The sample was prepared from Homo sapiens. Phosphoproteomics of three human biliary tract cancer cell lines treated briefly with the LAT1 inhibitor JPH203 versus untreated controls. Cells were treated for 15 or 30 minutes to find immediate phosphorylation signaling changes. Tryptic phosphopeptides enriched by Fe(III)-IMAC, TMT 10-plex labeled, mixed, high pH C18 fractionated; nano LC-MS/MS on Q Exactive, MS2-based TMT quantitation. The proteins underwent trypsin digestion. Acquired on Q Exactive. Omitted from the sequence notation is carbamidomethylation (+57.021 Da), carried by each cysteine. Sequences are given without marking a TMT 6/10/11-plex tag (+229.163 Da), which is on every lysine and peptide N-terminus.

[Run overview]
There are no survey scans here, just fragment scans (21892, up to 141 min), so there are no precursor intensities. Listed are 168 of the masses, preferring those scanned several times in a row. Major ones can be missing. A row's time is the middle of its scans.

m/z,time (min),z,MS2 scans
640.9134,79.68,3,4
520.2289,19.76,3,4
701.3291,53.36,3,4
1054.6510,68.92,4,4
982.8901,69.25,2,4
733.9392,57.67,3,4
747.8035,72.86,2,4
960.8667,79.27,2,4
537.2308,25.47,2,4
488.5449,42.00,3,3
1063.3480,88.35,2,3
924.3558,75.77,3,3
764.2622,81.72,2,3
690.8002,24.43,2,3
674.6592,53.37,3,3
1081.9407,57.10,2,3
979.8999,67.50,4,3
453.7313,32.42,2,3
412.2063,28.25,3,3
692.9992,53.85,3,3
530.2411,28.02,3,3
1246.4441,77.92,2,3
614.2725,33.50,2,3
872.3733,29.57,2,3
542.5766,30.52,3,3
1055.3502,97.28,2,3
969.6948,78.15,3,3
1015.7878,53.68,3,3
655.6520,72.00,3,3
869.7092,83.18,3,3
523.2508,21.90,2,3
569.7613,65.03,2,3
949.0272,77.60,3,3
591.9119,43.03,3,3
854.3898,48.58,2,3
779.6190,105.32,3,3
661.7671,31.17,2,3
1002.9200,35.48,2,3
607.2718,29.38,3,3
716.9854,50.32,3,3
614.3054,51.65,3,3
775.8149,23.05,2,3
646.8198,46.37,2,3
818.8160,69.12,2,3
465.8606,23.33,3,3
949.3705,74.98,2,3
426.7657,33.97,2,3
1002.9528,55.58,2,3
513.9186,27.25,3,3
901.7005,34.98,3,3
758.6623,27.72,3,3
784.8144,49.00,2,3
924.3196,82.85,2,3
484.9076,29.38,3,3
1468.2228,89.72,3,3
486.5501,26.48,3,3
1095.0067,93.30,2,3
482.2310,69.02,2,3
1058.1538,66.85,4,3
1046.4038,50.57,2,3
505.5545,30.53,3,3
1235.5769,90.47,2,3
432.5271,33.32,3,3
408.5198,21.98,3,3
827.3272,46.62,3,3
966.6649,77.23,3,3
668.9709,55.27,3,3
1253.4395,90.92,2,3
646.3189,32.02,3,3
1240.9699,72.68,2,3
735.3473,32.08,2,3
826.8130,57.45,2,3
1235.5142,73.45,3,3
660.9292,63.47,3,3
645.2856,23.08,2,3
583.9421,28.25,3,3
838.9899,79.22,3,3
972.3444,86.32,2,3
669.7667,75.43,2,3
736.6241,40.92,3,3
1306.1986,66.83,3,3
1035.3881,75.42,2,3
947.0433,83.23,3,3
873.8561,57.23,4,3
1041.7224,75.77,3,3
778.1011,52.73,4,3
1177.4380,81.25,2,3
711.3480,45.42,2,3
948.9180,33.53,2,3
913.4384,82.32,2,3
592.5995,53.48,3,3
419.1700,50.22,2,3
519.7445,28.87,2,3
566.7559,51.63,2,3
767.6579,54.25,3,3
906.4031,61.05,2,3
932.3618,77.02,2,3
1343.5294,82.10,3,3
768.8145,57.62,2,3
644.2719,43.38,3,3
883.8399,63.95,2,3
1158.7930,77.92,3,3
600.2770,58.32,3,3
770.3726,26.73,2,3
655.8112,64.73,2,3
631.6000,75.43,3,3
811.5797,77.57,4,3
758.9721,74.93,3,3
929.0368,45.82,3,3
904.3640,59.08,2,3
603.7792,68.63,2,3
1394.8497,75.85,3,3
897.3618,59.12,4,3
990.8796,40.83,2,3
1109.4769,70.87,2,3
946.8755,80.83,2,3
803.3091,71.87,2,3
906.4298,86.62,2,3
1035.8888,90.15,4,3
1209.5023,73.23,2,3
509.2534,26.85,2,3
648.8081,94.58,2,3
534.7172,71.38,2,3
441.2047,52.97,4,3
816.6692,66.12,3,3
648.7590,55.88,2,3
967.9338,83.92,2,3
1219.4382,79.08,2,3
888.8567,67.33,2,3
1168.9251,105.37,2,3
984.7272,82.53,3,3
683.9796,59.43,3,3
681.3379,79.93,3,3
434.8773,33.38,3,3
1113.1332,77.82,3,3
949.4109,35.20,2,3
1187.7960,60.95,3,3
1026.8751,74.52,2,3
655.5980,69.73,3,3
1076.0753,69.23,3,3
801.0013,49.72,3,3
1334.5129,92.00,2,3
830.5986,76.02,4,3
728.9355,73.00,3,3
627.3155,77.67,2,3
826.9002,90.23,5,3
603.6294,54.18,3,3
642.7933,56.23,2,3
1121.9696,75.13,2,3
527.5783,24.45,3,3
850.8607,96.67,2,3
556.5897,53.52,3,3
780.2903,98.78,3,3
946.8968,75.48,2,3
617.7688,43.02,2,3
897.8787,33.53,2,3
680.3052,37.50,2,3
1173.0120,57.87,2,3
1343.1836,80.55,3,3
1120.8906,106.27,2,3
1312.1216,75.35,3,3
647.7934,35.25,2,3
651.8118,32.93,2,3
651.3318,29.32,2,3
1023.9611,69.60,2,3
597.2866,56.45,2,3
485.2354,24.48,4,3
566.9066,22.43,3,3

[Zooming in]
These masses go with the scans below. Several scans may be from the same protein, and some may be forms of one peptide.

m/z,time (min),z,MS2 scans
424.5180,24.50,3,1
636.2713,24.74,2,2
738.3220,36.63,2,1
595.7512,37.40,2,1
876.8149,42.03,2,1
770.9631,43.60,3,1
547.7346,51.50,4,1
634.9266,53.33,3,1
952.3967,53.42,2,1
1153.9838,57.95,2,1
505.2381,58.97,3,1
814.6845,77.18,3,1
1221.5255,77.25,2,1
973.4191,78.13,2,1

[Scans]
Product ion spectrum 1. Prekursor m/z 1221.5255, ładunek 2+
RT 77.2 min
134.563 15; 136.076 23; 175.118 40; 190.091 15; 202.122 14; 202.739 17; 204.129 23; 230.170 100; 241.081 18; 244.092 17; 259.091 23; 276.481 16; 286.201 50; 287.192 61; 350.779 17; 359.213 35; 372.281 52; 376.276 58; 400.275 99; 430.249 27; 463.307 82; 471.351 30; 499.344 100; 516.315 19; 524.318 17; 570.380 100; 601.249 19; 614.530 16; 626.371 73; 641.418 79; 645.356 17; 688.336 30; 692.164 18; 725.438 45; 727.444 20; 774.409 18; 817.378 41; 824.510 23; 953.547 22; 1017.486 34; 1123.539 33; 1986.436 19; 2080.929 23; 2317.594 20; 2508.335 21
First choice: GLVAAYS[Phospho]GDS[Phospho]DNEEELVER (prob. 45%); GLVAAY[Phospho]S[Phospho]GDSDNEEELVER (prob. 30%); GLVAAY[Phospho]SGDS[Phospho]DNEEELVER (prob. 20%)
Protein: RNA-binding protein 5 (RBM5, P52756)
Labelled peaks, taking the likeliest candidate: {"y1": 175.118, "y4": 516.315, "y5": 645.356, "y8": 1017.486, "b1": 287.192, "b2": 400.275, "b3": 499.344, "b4": 570.380, "b5": 641.418, "a2": 372.281, "a3": 471.351, "EE-H2O internal": 241.081, "NE internal": 244.092, "EE internal": 259.091, "immonium Y": 136.076, "cleaved tag": 230.170}

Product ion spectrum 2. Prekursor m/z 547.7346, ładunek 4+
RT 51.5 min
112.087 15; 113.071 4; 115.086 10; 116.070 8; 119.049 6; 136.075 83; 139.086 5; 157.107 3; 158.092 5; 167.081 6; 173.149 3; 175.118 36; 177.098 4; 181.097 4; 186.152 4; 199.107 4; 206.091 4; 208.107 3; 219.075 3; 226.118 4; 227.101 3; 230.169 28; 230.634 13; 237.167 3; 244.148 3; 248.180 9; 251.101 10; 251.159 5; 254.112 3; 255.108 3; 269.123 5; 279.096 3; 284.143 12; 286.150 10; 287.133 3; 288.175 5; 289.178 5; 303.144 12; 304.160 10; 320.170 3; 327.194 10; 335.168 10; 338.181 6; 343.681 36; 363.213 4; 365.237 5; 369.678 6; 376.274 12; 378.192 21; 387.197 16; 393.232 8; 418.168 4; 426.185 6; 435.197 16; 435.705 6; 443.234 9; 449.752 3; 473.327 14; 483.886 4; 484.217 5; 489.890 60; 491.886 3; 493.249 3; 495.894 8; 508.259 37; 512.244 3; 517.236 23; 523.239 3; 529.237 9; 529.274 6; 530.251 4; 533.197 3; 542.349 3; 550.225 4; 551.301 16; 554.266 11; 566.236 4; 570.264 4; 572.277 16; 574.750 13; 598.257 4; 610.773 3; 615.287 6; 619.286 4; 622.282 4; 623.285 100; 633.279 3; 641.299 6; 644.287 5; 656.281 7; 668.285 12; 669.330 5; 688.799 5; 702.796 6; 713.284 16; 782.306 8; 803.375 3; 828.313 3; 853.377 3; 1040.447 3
First choice: YDDYRDYDS[Phospho]PERER (prob. 99%)
Protein: RNA-binding protein 5 (RBM5, P52756)
Labelled peaks: {"y1": 175.118, "y2": 304.160, "y3++": 230.634, "y5++": 343.681, "b1": 393.232, "b2": 508.259, "b3": 623.285, "b6++": 529.237, "b7++": 610.773, "b8++": 668.285, "y1-H2O": 157.107, "y1-NH3": 158.092, "y2-H2O": 286.150, "y2-NH3": 287.133, "y3-NH3": 443.234, "y4-NH3": 572.277, "y5-NH3": 669.330, "y5-NH3++": 335.168, "y6-H3PO4++": 378.192, "y7-H3PO4++": 435.705, "y8-H3PO4++": 517.236, "y9-H3PO4++": 574.750, "b6-NH3": 1040.447, "b9-H3PO4++": 702.796, "a1": 365.237, "prec-H3PO4++++": 523.239, "PE-CO internal": 199.107, "PE internal": 227.101, "DY-CO internal": 251.101, "DY internal": 279.096, "YR internal": 320.170, "DYR internal": 435.197, "PERE internal": 512.244, "DDYR internal": 550.225, "YRDY internal": 598.257, "immonium R-NH3": 112.087, "immonium Y": 136.075, "cleaved tag": 230.169}

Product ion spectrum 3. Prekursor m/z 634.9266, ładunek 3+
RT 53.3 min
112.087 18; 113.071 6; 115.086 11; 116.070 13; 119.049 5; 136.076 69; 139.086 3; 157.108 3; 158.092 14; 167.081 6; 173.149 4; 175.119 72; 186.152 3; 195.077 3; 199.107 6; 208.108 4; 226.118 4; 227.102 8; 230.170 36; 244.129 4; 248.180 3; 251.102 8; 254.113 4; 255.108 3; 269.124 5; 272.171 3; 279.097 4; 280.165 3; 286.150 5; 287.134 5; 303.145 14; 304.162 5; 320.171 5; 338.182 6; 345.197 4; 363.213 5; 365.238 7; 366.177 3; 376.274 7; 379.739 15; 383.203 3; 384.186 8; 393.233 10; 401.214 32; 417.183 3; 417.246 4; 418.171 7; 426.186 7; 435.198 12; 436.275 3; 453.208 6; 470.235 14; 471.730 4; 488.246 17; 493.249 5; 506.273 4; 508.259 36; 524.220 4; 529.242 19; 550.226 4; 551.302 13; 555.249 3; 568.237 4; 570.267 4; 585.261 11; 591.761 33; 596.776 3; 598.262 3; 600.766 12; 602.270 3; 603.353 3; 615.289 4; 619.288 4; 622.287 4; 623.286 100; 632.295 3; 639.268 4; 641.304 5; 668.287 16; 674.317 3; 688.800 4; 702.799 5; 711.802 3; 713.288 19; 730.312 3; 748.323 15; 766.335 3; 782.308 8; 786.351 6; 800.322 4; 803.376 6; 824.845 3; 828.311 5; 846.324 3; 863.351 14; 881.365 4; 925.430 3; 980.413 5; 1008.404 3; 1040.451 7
Against scan 2, the neutral mass is about 285.15 Da lighter. The peaks in common include that scan's b1, b2, b3, b6++, b8++, y1 and y2.
First choice: YDDYRDYDS[Phospho]PER (prob. 90%)
Protein: RNA-binding protein 5 (RBM5, P52756)
Labelled peaks: {"y1": 175.119, "y2": 304.162, "y3": 401.214, "b1": 393.233, "b2": 508.259, "b3": 623.286, "b4": 786.351, "b5++": 471.730, "b6++": 529.242, "b8++": 668.287, "y1-H2O": 157.108, "y1-NH3": 158.092, "y2-H2O": 286.150, "y2-NH3": 287.134, "y3-H2O": 383.203, "y3-NH3": 384.186, "y4-H3PO4": 470.235, "y5-H3PO4": 585.261, "y6-H3PO4": 748.323, "y7-H3PO4": 863.351, "y9-H3PO4++": 591.761, "b5-NH3": 925.430, "b6-NH3": 1040.451, "b9-H3PO4++": 702.799, "a1": 365.238, "prec-H3PO4+++": 602.270, "PE-CO internal": 199.107, "PE internal": 227.102, "DY-CO internal": 251.102, "DY internal": 279.097, "YR internal": 320.171, "DYR internal": 435.198, "DDYR internal": 550.226, "YRDY internal": 598.262, "immonium R-NH3": 112.087, "immonium Y": 136.076, "cleaved tag": 230.170}

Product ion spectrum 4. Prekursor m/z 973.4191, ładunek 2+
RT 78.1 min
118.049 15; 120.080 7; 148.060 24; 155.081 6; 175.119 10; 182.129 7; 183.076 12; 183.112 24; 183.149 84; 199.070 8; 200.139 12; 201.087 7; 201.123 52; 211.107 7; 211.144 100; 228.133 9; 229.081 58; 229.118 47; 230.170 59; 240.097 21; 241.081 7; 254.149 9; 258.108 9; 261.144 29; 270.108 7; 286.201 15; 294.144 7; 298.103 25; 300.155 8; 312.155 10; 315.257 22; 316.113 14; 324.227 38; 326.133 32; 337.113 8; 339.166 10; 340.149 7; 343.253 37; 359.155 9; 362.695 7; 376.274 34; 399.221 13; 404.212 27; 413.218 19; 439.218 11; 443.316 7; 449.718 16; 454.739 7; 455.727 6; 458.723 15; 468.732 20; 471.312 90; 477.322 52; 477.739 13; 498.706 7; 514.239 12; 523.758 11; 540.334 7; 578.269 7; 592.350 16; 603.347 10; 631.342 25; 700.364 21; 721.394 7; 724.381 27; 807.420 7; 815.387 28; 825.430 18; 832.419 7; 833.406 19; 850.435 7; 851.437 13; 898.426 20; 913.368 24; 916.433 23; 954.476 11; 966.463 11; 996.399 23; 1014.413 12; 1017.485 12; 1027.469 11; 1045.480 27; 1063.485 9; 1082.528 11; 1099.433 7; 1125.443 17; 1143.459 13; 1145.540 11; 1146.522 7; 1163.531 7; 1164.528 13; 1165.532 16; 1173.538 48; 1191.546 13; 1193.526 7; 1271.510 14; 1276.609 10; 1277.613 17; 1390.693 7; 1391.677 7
First choice: LQCS[Phospho]DTEQVEADLE (prob. 99%)
Protein: Monoacylglycerol lipase ABHD2 (ABHD2, P08910)
Labelled peaks: {"y1": 148.060, "y2": 261.144, "b1": 343.253, "b2": 471.312, "b3": 631.342, "b5": 913.368, "b6": 1014.413, "b7": 1143.459, "b8": 1271.510, "b4-H3PO4": 700.364, "b5-H3PO4": 815.387, "b6-H3PO4": 916.433, "b6-H2O": 996.399, "b7-H3PO4": 1045.480, "b7-H2O": 1125.443, "b8-H3PO4": 1173.538, "a1": 315.257, "a2": 443.316, "a3": 603.347, "EAD-H2O internal": 298.103, "VEA internal": 300.155, "EAD internal": 316.113, "TEQ internal": 359.155, "cleaved tag": 230.170}

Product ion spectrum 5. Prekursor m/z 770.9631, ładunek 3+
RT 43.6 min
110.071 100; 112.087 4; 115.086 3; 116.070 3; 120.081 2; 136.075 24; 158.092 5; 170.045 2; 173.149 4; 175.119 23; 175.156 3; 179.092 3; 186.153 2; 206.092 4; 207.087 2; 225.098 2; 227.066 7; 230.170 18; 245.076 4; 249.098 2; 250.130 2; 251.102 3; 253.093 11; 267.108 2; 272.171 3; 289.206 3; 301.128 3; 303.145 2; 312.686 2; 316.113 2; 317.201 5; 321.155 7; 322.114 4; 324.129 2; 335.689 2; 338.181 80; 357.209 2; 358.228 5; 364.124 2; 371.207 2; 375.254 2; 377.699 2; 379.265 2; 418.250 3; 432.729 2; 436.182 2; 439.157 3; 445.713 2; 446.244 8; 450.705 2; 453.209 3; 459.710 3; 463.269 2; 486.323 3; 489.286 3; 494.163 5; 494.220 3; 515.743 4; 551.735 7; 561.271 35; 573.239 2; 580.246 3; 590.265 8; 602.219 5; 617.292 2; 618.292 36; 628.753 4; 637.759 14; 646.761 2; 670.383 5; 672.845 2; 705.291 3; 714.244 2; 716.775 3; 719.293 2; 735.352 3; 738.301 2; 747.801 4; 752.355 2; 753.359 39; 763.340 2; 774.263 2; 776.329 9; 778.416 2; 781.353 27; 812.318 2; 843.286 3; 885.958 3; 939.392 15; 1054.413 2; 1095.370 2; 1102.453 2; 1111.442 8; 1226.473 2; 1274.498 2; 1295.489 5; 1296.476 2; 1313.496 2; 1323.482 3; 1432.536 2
First choice: SEDGYHS[Phospho]DGDYGEHDYR (prob. 99%)
Protein: RNA-binding protein 5 (RBM5, P52756)
Labelled peaks: {"y1": 175.119, "y2": 338.181, "y3": 453.209, "y4": 590.265, "y6": 776.329, "y7": 939.392, "y8": 1054.413, "y9": 1111.442, "y10": 1226.473, "b1": 317.201, "b2": 446.244, "b3": 561.271, "b4": 618.292, "b5": 781.353, "b6++": 459.710, "y1-NH3": 158.092, "y2-NH3": 321.155, "y3-NH3": 436.182, "y4-NH3": 573.239, "y11-H3PO4": 1295.489, "y12-H3PO4": 1432.536, "y12-H3PO4++": 716.775, "b5-H2O": 763.340, "b6-H2O++": 450.705, "b7-H3PO4++": 494.220, "b8-H3PO4": 1102.453, "b8-H3PO4++": 551.735, "b9-H3PO4++": 580.246, "b10-H3PO4": 1274.498, "b10-H3PO4++": 637.759, "b11-H3PO4++": 719.293, "b12-H3PO4++": 747.801, "b13-H3PO4++": 812.318, "a1": 289.206, "a2": 418.250, "a5": 753.359, "prec-H3PO4+++": 738.301, "HD-CO internal": 225.098, "ED-H2O internal": 227.066, "ED internal": 245.076, "EH-H2O internal": 249.098, "HD internal": 253.093, "EH internal": 267.108, "YH internal": 301.128, "GEH internal": 324.129, "GEHD internal": 439.157, "immonium H": 110.071, "immonium R-NH3": 112.087, "immonium Y": 136.075, "cleaved tag": 230.170}

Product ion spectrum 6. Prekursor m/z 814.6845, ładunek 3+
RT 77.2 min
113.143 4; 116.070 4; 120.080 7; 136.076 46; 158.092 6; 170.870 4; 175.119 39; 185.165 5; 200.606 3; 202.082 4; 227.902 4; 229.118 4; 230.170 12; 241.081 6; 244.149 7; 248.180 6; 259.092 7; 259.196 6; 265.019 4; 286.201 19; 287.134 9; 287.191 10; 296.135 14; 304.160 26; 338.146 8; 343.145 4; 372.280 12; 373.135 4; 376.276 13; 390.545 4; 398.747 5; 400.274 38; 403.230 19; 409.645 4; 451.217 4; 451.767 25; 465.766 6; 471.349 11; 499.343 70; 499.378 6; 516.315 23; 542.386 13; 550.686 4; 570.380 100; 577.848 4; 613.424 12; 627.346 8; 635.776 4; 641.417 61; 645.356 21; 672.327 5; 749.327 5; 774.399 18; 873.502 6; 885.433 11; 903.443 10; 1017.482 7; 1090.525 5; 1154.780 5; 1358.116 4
First choice: GLVAAYS[Phospho]GDS[Phospho]DNEEELVER (prob. 98%)
Protein: RNA-binding protein 5 (RBM5, P52756)
Labelled peaks: {"y1": 175.119, "y2": 304.160, "y3": 403.230, "y4": 516.315, "y5": 645.356, "y6": 774.399, "y7": 903.443, "y8": 1017.482, "b1": 287.191, "b2": 400.274, "b3": 499.343, "b4": 570.380, "b5": 641.417, "y1-NH3": 158.092, "y2-NH3": 287.134, "y5-H2O": 627.346, "y7-H2O": 885.433, "b7-H3PO4": 873.502, "a1": 259.196, "a2": 372.280, "a3": 471.349, "a4": 542.386, "a5": 613.424, "VE internal": 229.118, "EE-H2O internal": 241.081, "EE internal": 259.092, "NEE internal": 373.135, "immonium Y": 136.076, "cleaved tag": 230.170}

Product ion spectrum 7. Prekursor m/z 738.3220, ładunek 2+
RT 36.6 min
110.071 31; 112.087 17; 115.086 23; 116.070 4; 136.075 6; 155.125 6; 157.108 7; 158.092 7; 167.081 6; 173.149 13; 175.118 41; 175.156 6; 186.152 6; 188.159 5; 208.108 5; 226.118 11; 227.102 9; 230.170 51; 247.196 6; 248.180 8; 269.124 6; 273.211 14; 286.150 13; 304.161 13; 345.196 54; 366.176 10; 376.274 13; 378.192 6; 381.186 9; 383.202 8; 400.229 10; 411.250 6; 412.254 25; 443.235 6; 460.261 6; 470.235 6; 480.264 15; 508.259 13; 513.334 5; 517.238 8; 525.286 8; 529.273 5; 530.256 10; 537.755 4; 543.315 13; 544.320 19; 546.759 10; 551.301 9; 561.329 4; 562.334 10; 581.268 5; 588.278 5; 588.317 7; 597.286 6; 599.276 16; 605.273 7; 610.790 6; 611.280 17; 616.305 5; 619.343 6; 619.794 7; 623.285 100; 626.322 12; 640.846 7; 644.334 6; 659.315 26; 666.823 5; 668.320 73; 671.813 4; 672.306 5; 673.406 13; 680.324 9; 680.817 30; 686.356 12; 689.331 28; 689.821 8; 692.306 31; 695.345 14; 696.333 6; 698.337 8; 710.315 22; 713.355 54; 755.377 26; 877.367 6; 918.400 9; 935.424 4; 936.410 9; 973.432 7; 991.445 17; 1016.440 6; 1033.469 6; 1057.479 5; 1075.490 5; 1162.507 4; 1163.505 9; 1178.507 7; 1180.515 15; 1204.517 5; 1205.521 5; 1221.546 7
First choice: DYDS[Phospho]PERER (prob. 99%)
Protein: RNA-binding protein 5 (RBM5, P52756)
Labelled peaks: {"y1": 175.118, "y2": 304.161, "y3": 460.261, "y5": 686.356, "b1": 345.196, "b2": 508.259, "b3": 623.285, "y1-H2O": 157.108, "y1-NH3": 158.092, "y2-H2O": 286.150, "y3-NH3": 443.235, "y6-H3PO4": 755.377, "y6-H3PO4++": 378.192, "y8-H3PO4": 1033.469, "y8-H3PO4++": 517.238, "b3-H2O": 605.273, "b4-H3PO4": 692.306, "b6-H3PO4": 918.400, "b7-H3PO4++": 537.755, "a2": 480.264, "prec-H3PO4++": 689.331, "PER internal": 383.202, "immonium R-NH3": 112.087, "immonium Y": 136.075, "cleaved tag": 230.170}

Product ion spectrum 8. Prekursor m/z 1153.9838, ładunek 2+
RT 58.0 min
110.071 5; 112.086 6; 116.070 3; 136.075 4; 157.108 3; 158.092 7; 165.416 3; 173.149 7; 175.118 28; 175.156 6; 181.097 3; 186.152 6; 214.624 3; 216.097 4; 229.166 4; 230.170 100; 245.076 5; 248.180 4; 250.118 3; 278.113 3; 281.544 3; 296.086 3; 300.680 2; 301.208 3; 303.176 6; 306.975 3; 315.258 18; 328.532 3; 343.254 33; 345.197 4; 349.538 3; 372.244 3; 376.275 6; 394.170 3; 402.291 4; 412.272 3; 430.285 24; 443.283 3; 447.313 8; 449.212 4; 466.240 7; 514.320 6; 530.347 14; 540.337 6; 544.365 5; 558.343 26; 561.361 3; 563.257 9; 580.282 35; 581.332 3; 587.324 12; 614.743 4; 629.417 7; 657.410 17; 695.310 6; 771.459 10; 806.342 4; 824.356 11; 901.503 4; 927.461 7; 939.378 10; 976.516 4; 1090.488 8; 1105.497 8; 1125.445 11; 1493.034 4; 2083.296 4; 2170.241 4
First choice: LSQVNES[Phospho]DADDEDNYGAR (prob. 99%)
Protein: Protocadherin Fat 4 (FAT4, Q6V0I7)
Labelled peaks: {"y1": 175.118, "y3": 303.176, "y4": 466.240, "y5": 580.282, "y6": 695.310, "y7": 824.356, "y8": 939.378, "y10": 1125.445, "b1": 343.254, "b2": 430.285, "b3": 558.343, "b4": 657.410, "b5": 771.459, "y1-H2O": 157.108, "y1-NH3": 158.092, "y4-NH3": 449.212, "y5-NH3": 563.257, "y7-H2O": 806.342, "b2-H2O": 412.272, "b3-H2O": 540.337, "a1": 315.258, "a2": 402.291, "a3": 530.347, "a4": 629.417, "SQ internal": 216.097, "DE internal": 245.076, "NY-CO internal": 250.118, "NY internal": 278.113, "immonium R-NH3": 112.086, "immonium Y": 136.075, "cleaved tag": 230.170}

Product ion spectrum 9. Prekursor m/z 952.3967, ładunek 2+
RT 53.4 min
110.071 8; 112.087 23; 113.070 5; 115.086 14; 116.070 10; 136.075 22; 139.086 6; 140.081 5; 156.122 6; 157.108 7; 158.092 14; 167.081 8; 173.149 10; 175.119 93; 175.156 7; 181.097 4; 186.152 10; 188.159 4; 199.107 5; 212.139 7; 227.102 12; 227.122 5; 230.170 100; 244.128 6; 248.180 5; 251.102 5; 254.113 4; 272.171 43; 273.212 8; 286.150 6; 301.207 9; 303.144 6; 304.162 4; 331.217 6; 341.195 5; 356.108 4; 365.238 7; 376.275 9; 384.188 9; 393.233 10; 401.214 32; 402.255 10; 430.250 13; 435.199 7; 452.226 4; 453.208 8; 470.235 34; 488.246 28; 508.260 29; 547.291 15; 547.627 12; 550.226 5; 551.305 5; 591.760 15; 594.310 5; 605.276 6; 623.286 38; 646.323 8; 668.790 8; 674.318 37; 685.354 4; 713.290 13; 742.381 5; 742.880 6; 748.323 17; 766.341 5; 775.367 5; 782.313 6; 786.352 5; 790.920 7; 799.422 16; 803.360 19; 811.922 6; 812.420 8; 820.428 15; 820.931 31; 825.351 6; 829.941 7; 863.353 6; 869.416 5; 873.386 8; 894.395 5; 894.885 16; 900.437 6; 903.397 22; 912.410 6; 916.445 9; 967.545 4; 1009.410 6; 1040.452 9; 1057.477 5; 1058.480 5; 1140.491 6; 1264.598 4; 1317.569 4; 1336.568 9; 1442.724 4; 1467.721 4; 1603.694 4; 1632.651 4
First choice: YDDYRDYDS[Phospho]PER picked at isotope +1 (prob. 95%)
Protein: RNA-binding protein 5 (RBM5, P52756)
Labelled peaks: {"y1": 175.119, "y2": 304.162, "y3": 401.214, "b1": 393.233, "b2": 508.260, "b3": 623.286, "b4": 786.352, "b6": 1057.477, "y1-H2O": 157.108, "y1-NH3": 158.092, "y2-H2O": 286.150, "y3-NH3": 384.188, "y4-H3PO4": 470.235, "y6-H3PO4": 748.323, "y7-H3PO4": 863.353, "y9-H3PO4++": 591.760, "b3-H2O": 605.276, "b6-NH3": 1040.452, "a1": 365.238, "DYR internal": 435.199, "DDYR internal": 550.226, "immonium R-NH3": 112.087, "immonium Y": 136.075, "cleaved tag": 230.170, "b6 M+1": 1058.480}

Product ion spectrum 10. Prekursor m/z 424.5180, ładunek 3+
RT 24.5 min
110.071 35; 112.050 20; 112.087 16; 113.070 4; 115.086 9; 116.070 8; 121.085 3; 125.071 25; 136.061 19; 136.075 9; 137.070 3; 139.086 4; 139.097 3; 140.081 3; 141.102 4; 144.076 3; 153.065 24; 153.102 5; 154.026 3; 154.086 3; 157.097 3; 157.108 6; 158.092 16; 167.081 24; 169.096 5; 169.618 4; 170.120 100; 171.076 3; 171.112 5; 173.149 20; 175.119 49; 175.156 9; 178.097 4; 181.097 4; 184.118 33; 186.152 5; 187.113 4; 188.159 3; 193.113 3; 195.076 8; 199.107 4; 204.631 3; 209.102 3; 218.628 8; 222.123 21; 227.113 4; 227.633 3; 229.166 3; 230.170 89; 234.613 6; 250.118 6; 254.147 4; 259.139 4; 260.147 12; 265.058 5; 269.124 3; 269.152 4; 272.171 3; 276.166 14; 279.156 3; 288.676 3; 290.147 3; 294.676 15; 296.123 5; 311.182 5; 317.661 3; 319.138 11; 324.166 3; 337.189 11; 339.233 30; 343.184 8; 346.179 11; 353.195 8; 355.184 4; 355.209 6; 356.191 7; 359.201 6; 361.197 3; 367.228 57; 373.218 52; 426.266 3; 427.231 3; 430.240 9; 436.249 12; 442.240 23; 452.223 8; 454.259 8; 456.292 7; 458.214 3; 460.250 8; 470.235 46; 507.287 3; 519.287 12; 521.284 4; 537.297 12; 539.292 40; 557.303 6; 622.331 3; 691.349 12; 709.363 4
First choice: HST[Phospho]PS[Phospho]PTR (prob. 95%)
Protein: E3 SUMO-protein ligase RanBP2 (RANBP2, P49792)
Labelled peaks: {"y1": 175.119, "y2": 276.166, "y3": 373.218, "y3++": 187.113, "y5++": 319.138, "b1": 367.228, "b1++": 184.118, "b2": 454.259, "b2++": 227.633, "y1-H2O": 157.108, "y1-NH3": 158.092, "y2-NH3": 259.139, "y3-H2O": 355.209, "y3-NH3": 356.191, "y4-H3PO4": 442.240, "y5-H3PO4": 539.292, "b2-H2O": 436.249, "b2-H2O++": 218.628, "b3-H3PO4": 537.297, "b3-H3PO4++": 269.152, "a1": 339.233, "a2": 426.266, "immonium H": 110.071, "immonium R-NH3": 112.087, "cleaved tag": 230.170}

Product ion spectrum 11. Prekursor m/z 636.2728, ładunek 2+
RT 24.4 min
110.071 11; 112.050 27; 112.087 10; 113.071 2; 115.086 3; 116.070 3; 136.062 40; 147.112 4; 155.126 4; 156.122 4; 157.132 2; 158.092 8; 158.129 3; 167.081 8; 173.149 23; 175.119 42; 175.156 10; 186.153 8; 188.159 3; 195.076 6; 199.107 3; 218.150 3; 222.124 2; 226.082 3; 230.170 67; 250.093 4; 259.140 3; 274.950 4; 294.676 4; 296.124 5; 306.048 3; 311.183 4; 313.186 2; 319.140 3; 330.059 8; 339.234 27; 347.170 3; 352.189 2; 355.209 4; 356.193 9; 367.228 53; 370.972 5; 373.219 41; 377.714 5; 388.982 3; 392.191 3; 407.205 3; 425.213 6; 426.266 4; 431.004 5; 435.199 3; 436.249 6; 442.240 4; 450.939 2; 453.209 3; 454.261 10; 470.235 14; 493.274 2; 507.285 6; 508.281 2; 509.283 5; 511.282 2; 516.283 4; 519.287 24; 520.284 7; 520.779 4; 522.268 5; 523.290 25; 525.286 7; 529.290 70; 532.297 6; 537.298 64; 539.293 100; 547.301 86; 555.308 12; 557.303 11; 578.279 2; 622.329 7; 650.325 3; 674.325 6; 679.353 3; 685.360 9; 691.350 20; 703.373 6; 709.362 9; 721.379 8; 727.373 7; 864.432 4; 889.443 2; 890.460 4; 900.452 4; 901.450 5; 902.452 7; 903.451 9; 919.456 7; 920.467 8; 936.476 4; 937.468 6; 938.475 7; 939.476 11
Same neutral mass as scan 10, at another charge and at about the same time. Shared peaks include that scan's b1, b2, y1, y3 and y5++.
First choice: HST[Phospho]PS[Phospho]PTR (prob. 98%)
Protein: E3 SUMO-protein ligase RanBP2 (RANBP2, P49792)
Labelled peaks: {"y1": 175.119, "y3": 373.219, "y5++": 319.140, "b1": 367.228, "b2": 454.261, "y1-NH3": 158.092, "y2-NH3": 259.140, "y3-H2O": 355.209, "y3-NH3": 356.193, "y4-H3PO4": 442.240, "y5-H3PO4": 539.293, "b2-H2O": 436.249, "b3-H3PO4": 537.298, "a1": 339.234, "a2": 426.266, "immonium H": 110.071, "immonium R-NH3": 112.087, "cleaved tag": 230.170}

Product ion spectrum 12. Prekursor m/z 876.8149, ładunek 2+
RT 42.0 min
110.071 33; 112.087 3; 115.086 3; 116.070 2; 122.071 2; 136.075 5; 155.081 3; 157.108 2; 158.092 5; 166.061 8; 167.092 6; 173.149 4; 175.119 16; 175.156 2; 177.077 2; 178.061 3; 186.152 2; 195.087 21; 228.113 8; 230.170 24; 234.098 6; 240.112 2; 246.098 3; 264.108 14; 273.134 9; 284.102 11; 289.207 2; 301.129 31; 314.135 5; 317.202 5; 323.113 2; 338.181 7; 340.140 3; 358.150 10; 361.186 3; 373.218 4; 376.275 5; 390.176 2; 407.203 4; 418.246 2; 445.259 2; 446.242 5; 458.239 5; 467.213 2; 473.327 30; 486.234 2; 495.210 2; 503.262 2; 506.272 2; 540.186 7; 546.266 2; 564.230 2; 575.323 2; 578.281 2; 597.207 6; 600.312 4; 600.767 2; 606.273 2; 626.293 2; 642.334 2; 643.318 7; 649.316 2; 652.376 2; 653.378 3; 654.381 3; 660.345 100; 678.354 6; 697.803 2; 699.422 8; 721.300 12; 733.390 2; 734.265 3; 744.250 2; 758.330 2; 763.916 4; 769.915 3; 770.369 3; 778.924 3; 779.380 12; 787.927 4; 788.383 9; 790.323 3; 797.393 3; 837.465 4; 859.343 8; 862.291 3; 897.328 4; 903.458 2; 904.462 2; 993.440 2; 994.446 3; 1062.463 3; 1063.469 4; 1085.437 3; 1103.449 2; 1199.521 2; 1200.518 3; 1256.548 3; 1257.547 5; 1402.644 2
First choice: no peptide assigned

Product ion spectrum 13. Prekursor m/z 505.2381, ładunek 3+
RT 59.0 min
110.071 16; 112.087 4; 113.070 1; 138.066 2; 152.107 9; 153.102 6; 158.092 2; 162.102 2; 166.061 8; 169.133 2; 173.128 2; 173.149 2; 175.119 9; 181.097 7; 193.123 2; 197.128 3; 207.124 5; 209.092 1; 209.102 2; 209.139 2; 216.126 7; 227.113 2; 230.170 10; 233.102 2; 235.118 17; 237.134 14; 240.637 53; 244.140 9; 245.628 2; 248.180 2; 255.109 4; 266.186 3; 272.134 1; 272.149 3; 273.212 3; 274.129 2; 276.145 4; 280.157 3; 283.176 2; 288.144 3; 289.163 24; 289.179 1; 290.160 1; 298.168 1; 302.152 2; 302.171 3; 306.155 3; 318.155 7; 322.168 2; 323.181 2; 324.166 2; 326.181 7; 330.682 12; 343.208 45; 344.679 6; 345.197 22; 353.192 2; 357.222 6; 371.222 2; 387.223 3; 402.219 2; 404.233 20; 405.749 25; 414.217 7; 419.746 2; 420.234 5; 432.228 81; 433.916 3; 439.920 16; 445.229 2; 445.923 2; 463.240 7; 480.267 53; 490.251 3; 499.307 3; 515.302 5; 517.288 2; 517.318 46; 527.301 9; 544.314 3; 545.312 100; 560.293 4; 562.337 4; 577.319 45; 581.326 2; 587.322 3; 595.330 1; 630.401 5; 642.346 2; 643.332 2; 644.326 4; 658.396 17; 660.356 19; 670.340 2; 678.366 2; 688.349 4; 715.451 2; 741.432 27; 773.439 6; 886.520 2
First choice: DSLIT[Phospho]PHVS[Phospho]R (prob. 95%)
Protein: E3 SUMO-protein ligase RanBP2 (RANBP2, P49792) (or a close relative)
Labelled peaks: {"y1": 175.119, "b1": 345.197, "b2": 432.228, "b3": 545.312, "b4": 658.396, "y1-NH3": 158.092, "y2-H3PO4": 244.140, "y3-H3PO4": 343.208, "y4-H3PO4": 480.267, "y4-H3PO4++": 240.637, "y5-H3PO4": 577.319, "y5-H3PO4++": 289.163, "b2-H2O": 414.217, "b3-H2O": 527.301, "b5-H3PO4": 741.432, "a2": 404.233, "a3": 517.318, "a4": 630.401, "PH-CO internal": 207.124, "HV-CO internal": 209.139, "PH internal": 235.118, "HV internal": 237.134, "immonium H": 110.071, "immonium R-NH3": 112.087, "cleaved tag": 230.170}

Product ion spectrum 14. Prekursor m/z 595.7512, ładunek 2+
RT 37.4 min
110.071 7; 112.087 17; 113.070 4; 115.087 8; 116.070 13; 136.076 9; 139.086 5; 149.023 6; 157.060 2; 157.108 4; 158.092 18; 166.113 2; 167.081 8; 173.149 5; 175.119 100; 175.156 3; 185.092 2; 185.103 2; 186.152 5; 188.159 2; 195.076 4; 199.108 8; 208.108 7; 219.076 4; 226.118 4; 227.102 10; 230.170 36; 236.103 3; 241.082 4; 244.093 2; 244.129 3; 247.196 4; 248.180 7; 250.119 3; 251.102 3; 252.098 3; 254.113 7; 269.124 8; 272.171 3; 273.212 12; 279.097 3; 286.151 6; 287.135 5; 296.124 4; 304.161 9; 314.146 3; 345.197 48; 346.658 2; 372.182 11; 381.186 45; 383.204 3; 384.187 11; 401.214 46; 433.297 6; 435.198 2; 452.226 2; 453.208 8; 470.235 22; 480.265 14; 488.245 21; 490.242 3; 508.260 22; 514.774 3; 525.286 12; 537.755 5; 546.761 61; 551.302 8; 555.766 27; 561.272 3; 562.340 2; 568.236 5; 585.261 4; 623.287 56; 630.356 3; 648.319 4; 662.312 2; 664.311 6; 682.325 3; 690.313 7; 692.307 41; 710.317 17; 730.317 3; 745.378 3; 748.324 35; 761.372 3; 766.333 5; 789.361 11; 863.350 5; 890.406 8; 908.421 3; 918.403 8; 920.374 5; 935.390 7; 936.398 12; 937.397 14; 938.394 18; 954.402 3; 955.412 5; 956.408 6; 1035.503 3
Compared with scan 7, this peptide measures about 285.14 Da lighter. Shared peaks include scan 7's b1, b2, b3, y1 and y2. Moved by the same mass: scan 7's y5 to 401.214 (y3 here).
First choice: DYDS[Phospho]PER (prob. 99%)
Protein: RNA-binding protein 5 (RBM5, P52756)
Labelled peaks: {"y1": 175.119, "y2": 304.161, "y3": 401.214, "b1": 345.197, "b2": 508.260, "b3": 623.287, "y1-H2O": 157.108, "y1-NH3": 158.092, "y2-H2O": 286.151, "y2-NH3": 287.135, "y3-H2O": 383.204, "y3-NH3": 384.187, "y4-H3PO4": 470.235, "y5-H3PO4": 585.261, "y6-H3PO4": 748.324, "b4-H3PO4": 692.307, "b5-H3PO4": 789.361, "b6-H3PO4": 918.403, "a2": 480.265, "prec-H3PO4++": 546.761, "PE-CO internal": 199.108, "PE internal": 227.102, "YD-CO internal": 251.102, "YD internal": 279.097, "immonium R-NH3": 112.087, "immonium Y": 136.076, "cleaved tag": 230.170}

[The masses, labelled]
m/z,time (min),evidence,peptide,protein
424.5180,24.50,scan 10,HST[Phospho]PS[Phospho]PTR,RANBP2
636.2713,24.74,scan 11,HST[Phospho]PS[Phospho]PTR,RANBP2
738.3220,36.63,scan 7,DYDS[Phospho]PERER,RBM5
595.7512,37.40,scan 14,DYDS[Phospho]PER,RBM5
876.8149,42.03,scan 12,unknown,-
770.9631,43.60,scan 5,SEDGYHS[Phospho]DGDYGEHDYR,RBM5
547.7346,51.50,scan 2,YDDYRDYDS[Phospho]PERER,RBM5
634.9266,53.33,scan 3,YDDYRDYDS[Phospho]PER,RBM5
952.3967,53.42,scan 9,YDDYRDYDS[Phospho]PER picked at isotope +1,RBM5
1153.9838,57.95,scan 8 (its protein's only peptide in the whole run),LSQVNES[Phospho]DADDEDNYGAR,FAT4 (rests on one peptide)
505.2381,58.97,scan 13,DSLIT[Phospho]PHVS[Phospho]R,RANBP2 (or a close relative)
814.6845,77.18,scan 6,GLVAAYS[Phospho]GDS[Phospho]DNEEELVER,RBM5
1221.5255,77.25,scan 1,GLVAAYS[Phospho]GDS[Phospho]DNEEELVER (site uncertain),RBM5
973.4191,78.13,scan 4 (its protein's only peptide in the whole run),LQCS[Phospho]DTEQVEADLE,ABHD2 (rests on one peptide)

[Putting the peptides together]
- Scans 1, 2, 3, 5, 6, 7, 9 and 14: 6 peptides of RNA-binding protein 5 (RBM5, P52756). These scans cover residues 51-64, 72-88 and 615-633 of its 815 residues.
- Scans 10, 11 and 13: 2 peptides of E3 SUMO-protein ligase RanBP2 (RANBP2, P49792). These scans cover residues 777-784 and 2446-2455 of its 3224 residues. 1 of the peptides could also come from a close relative.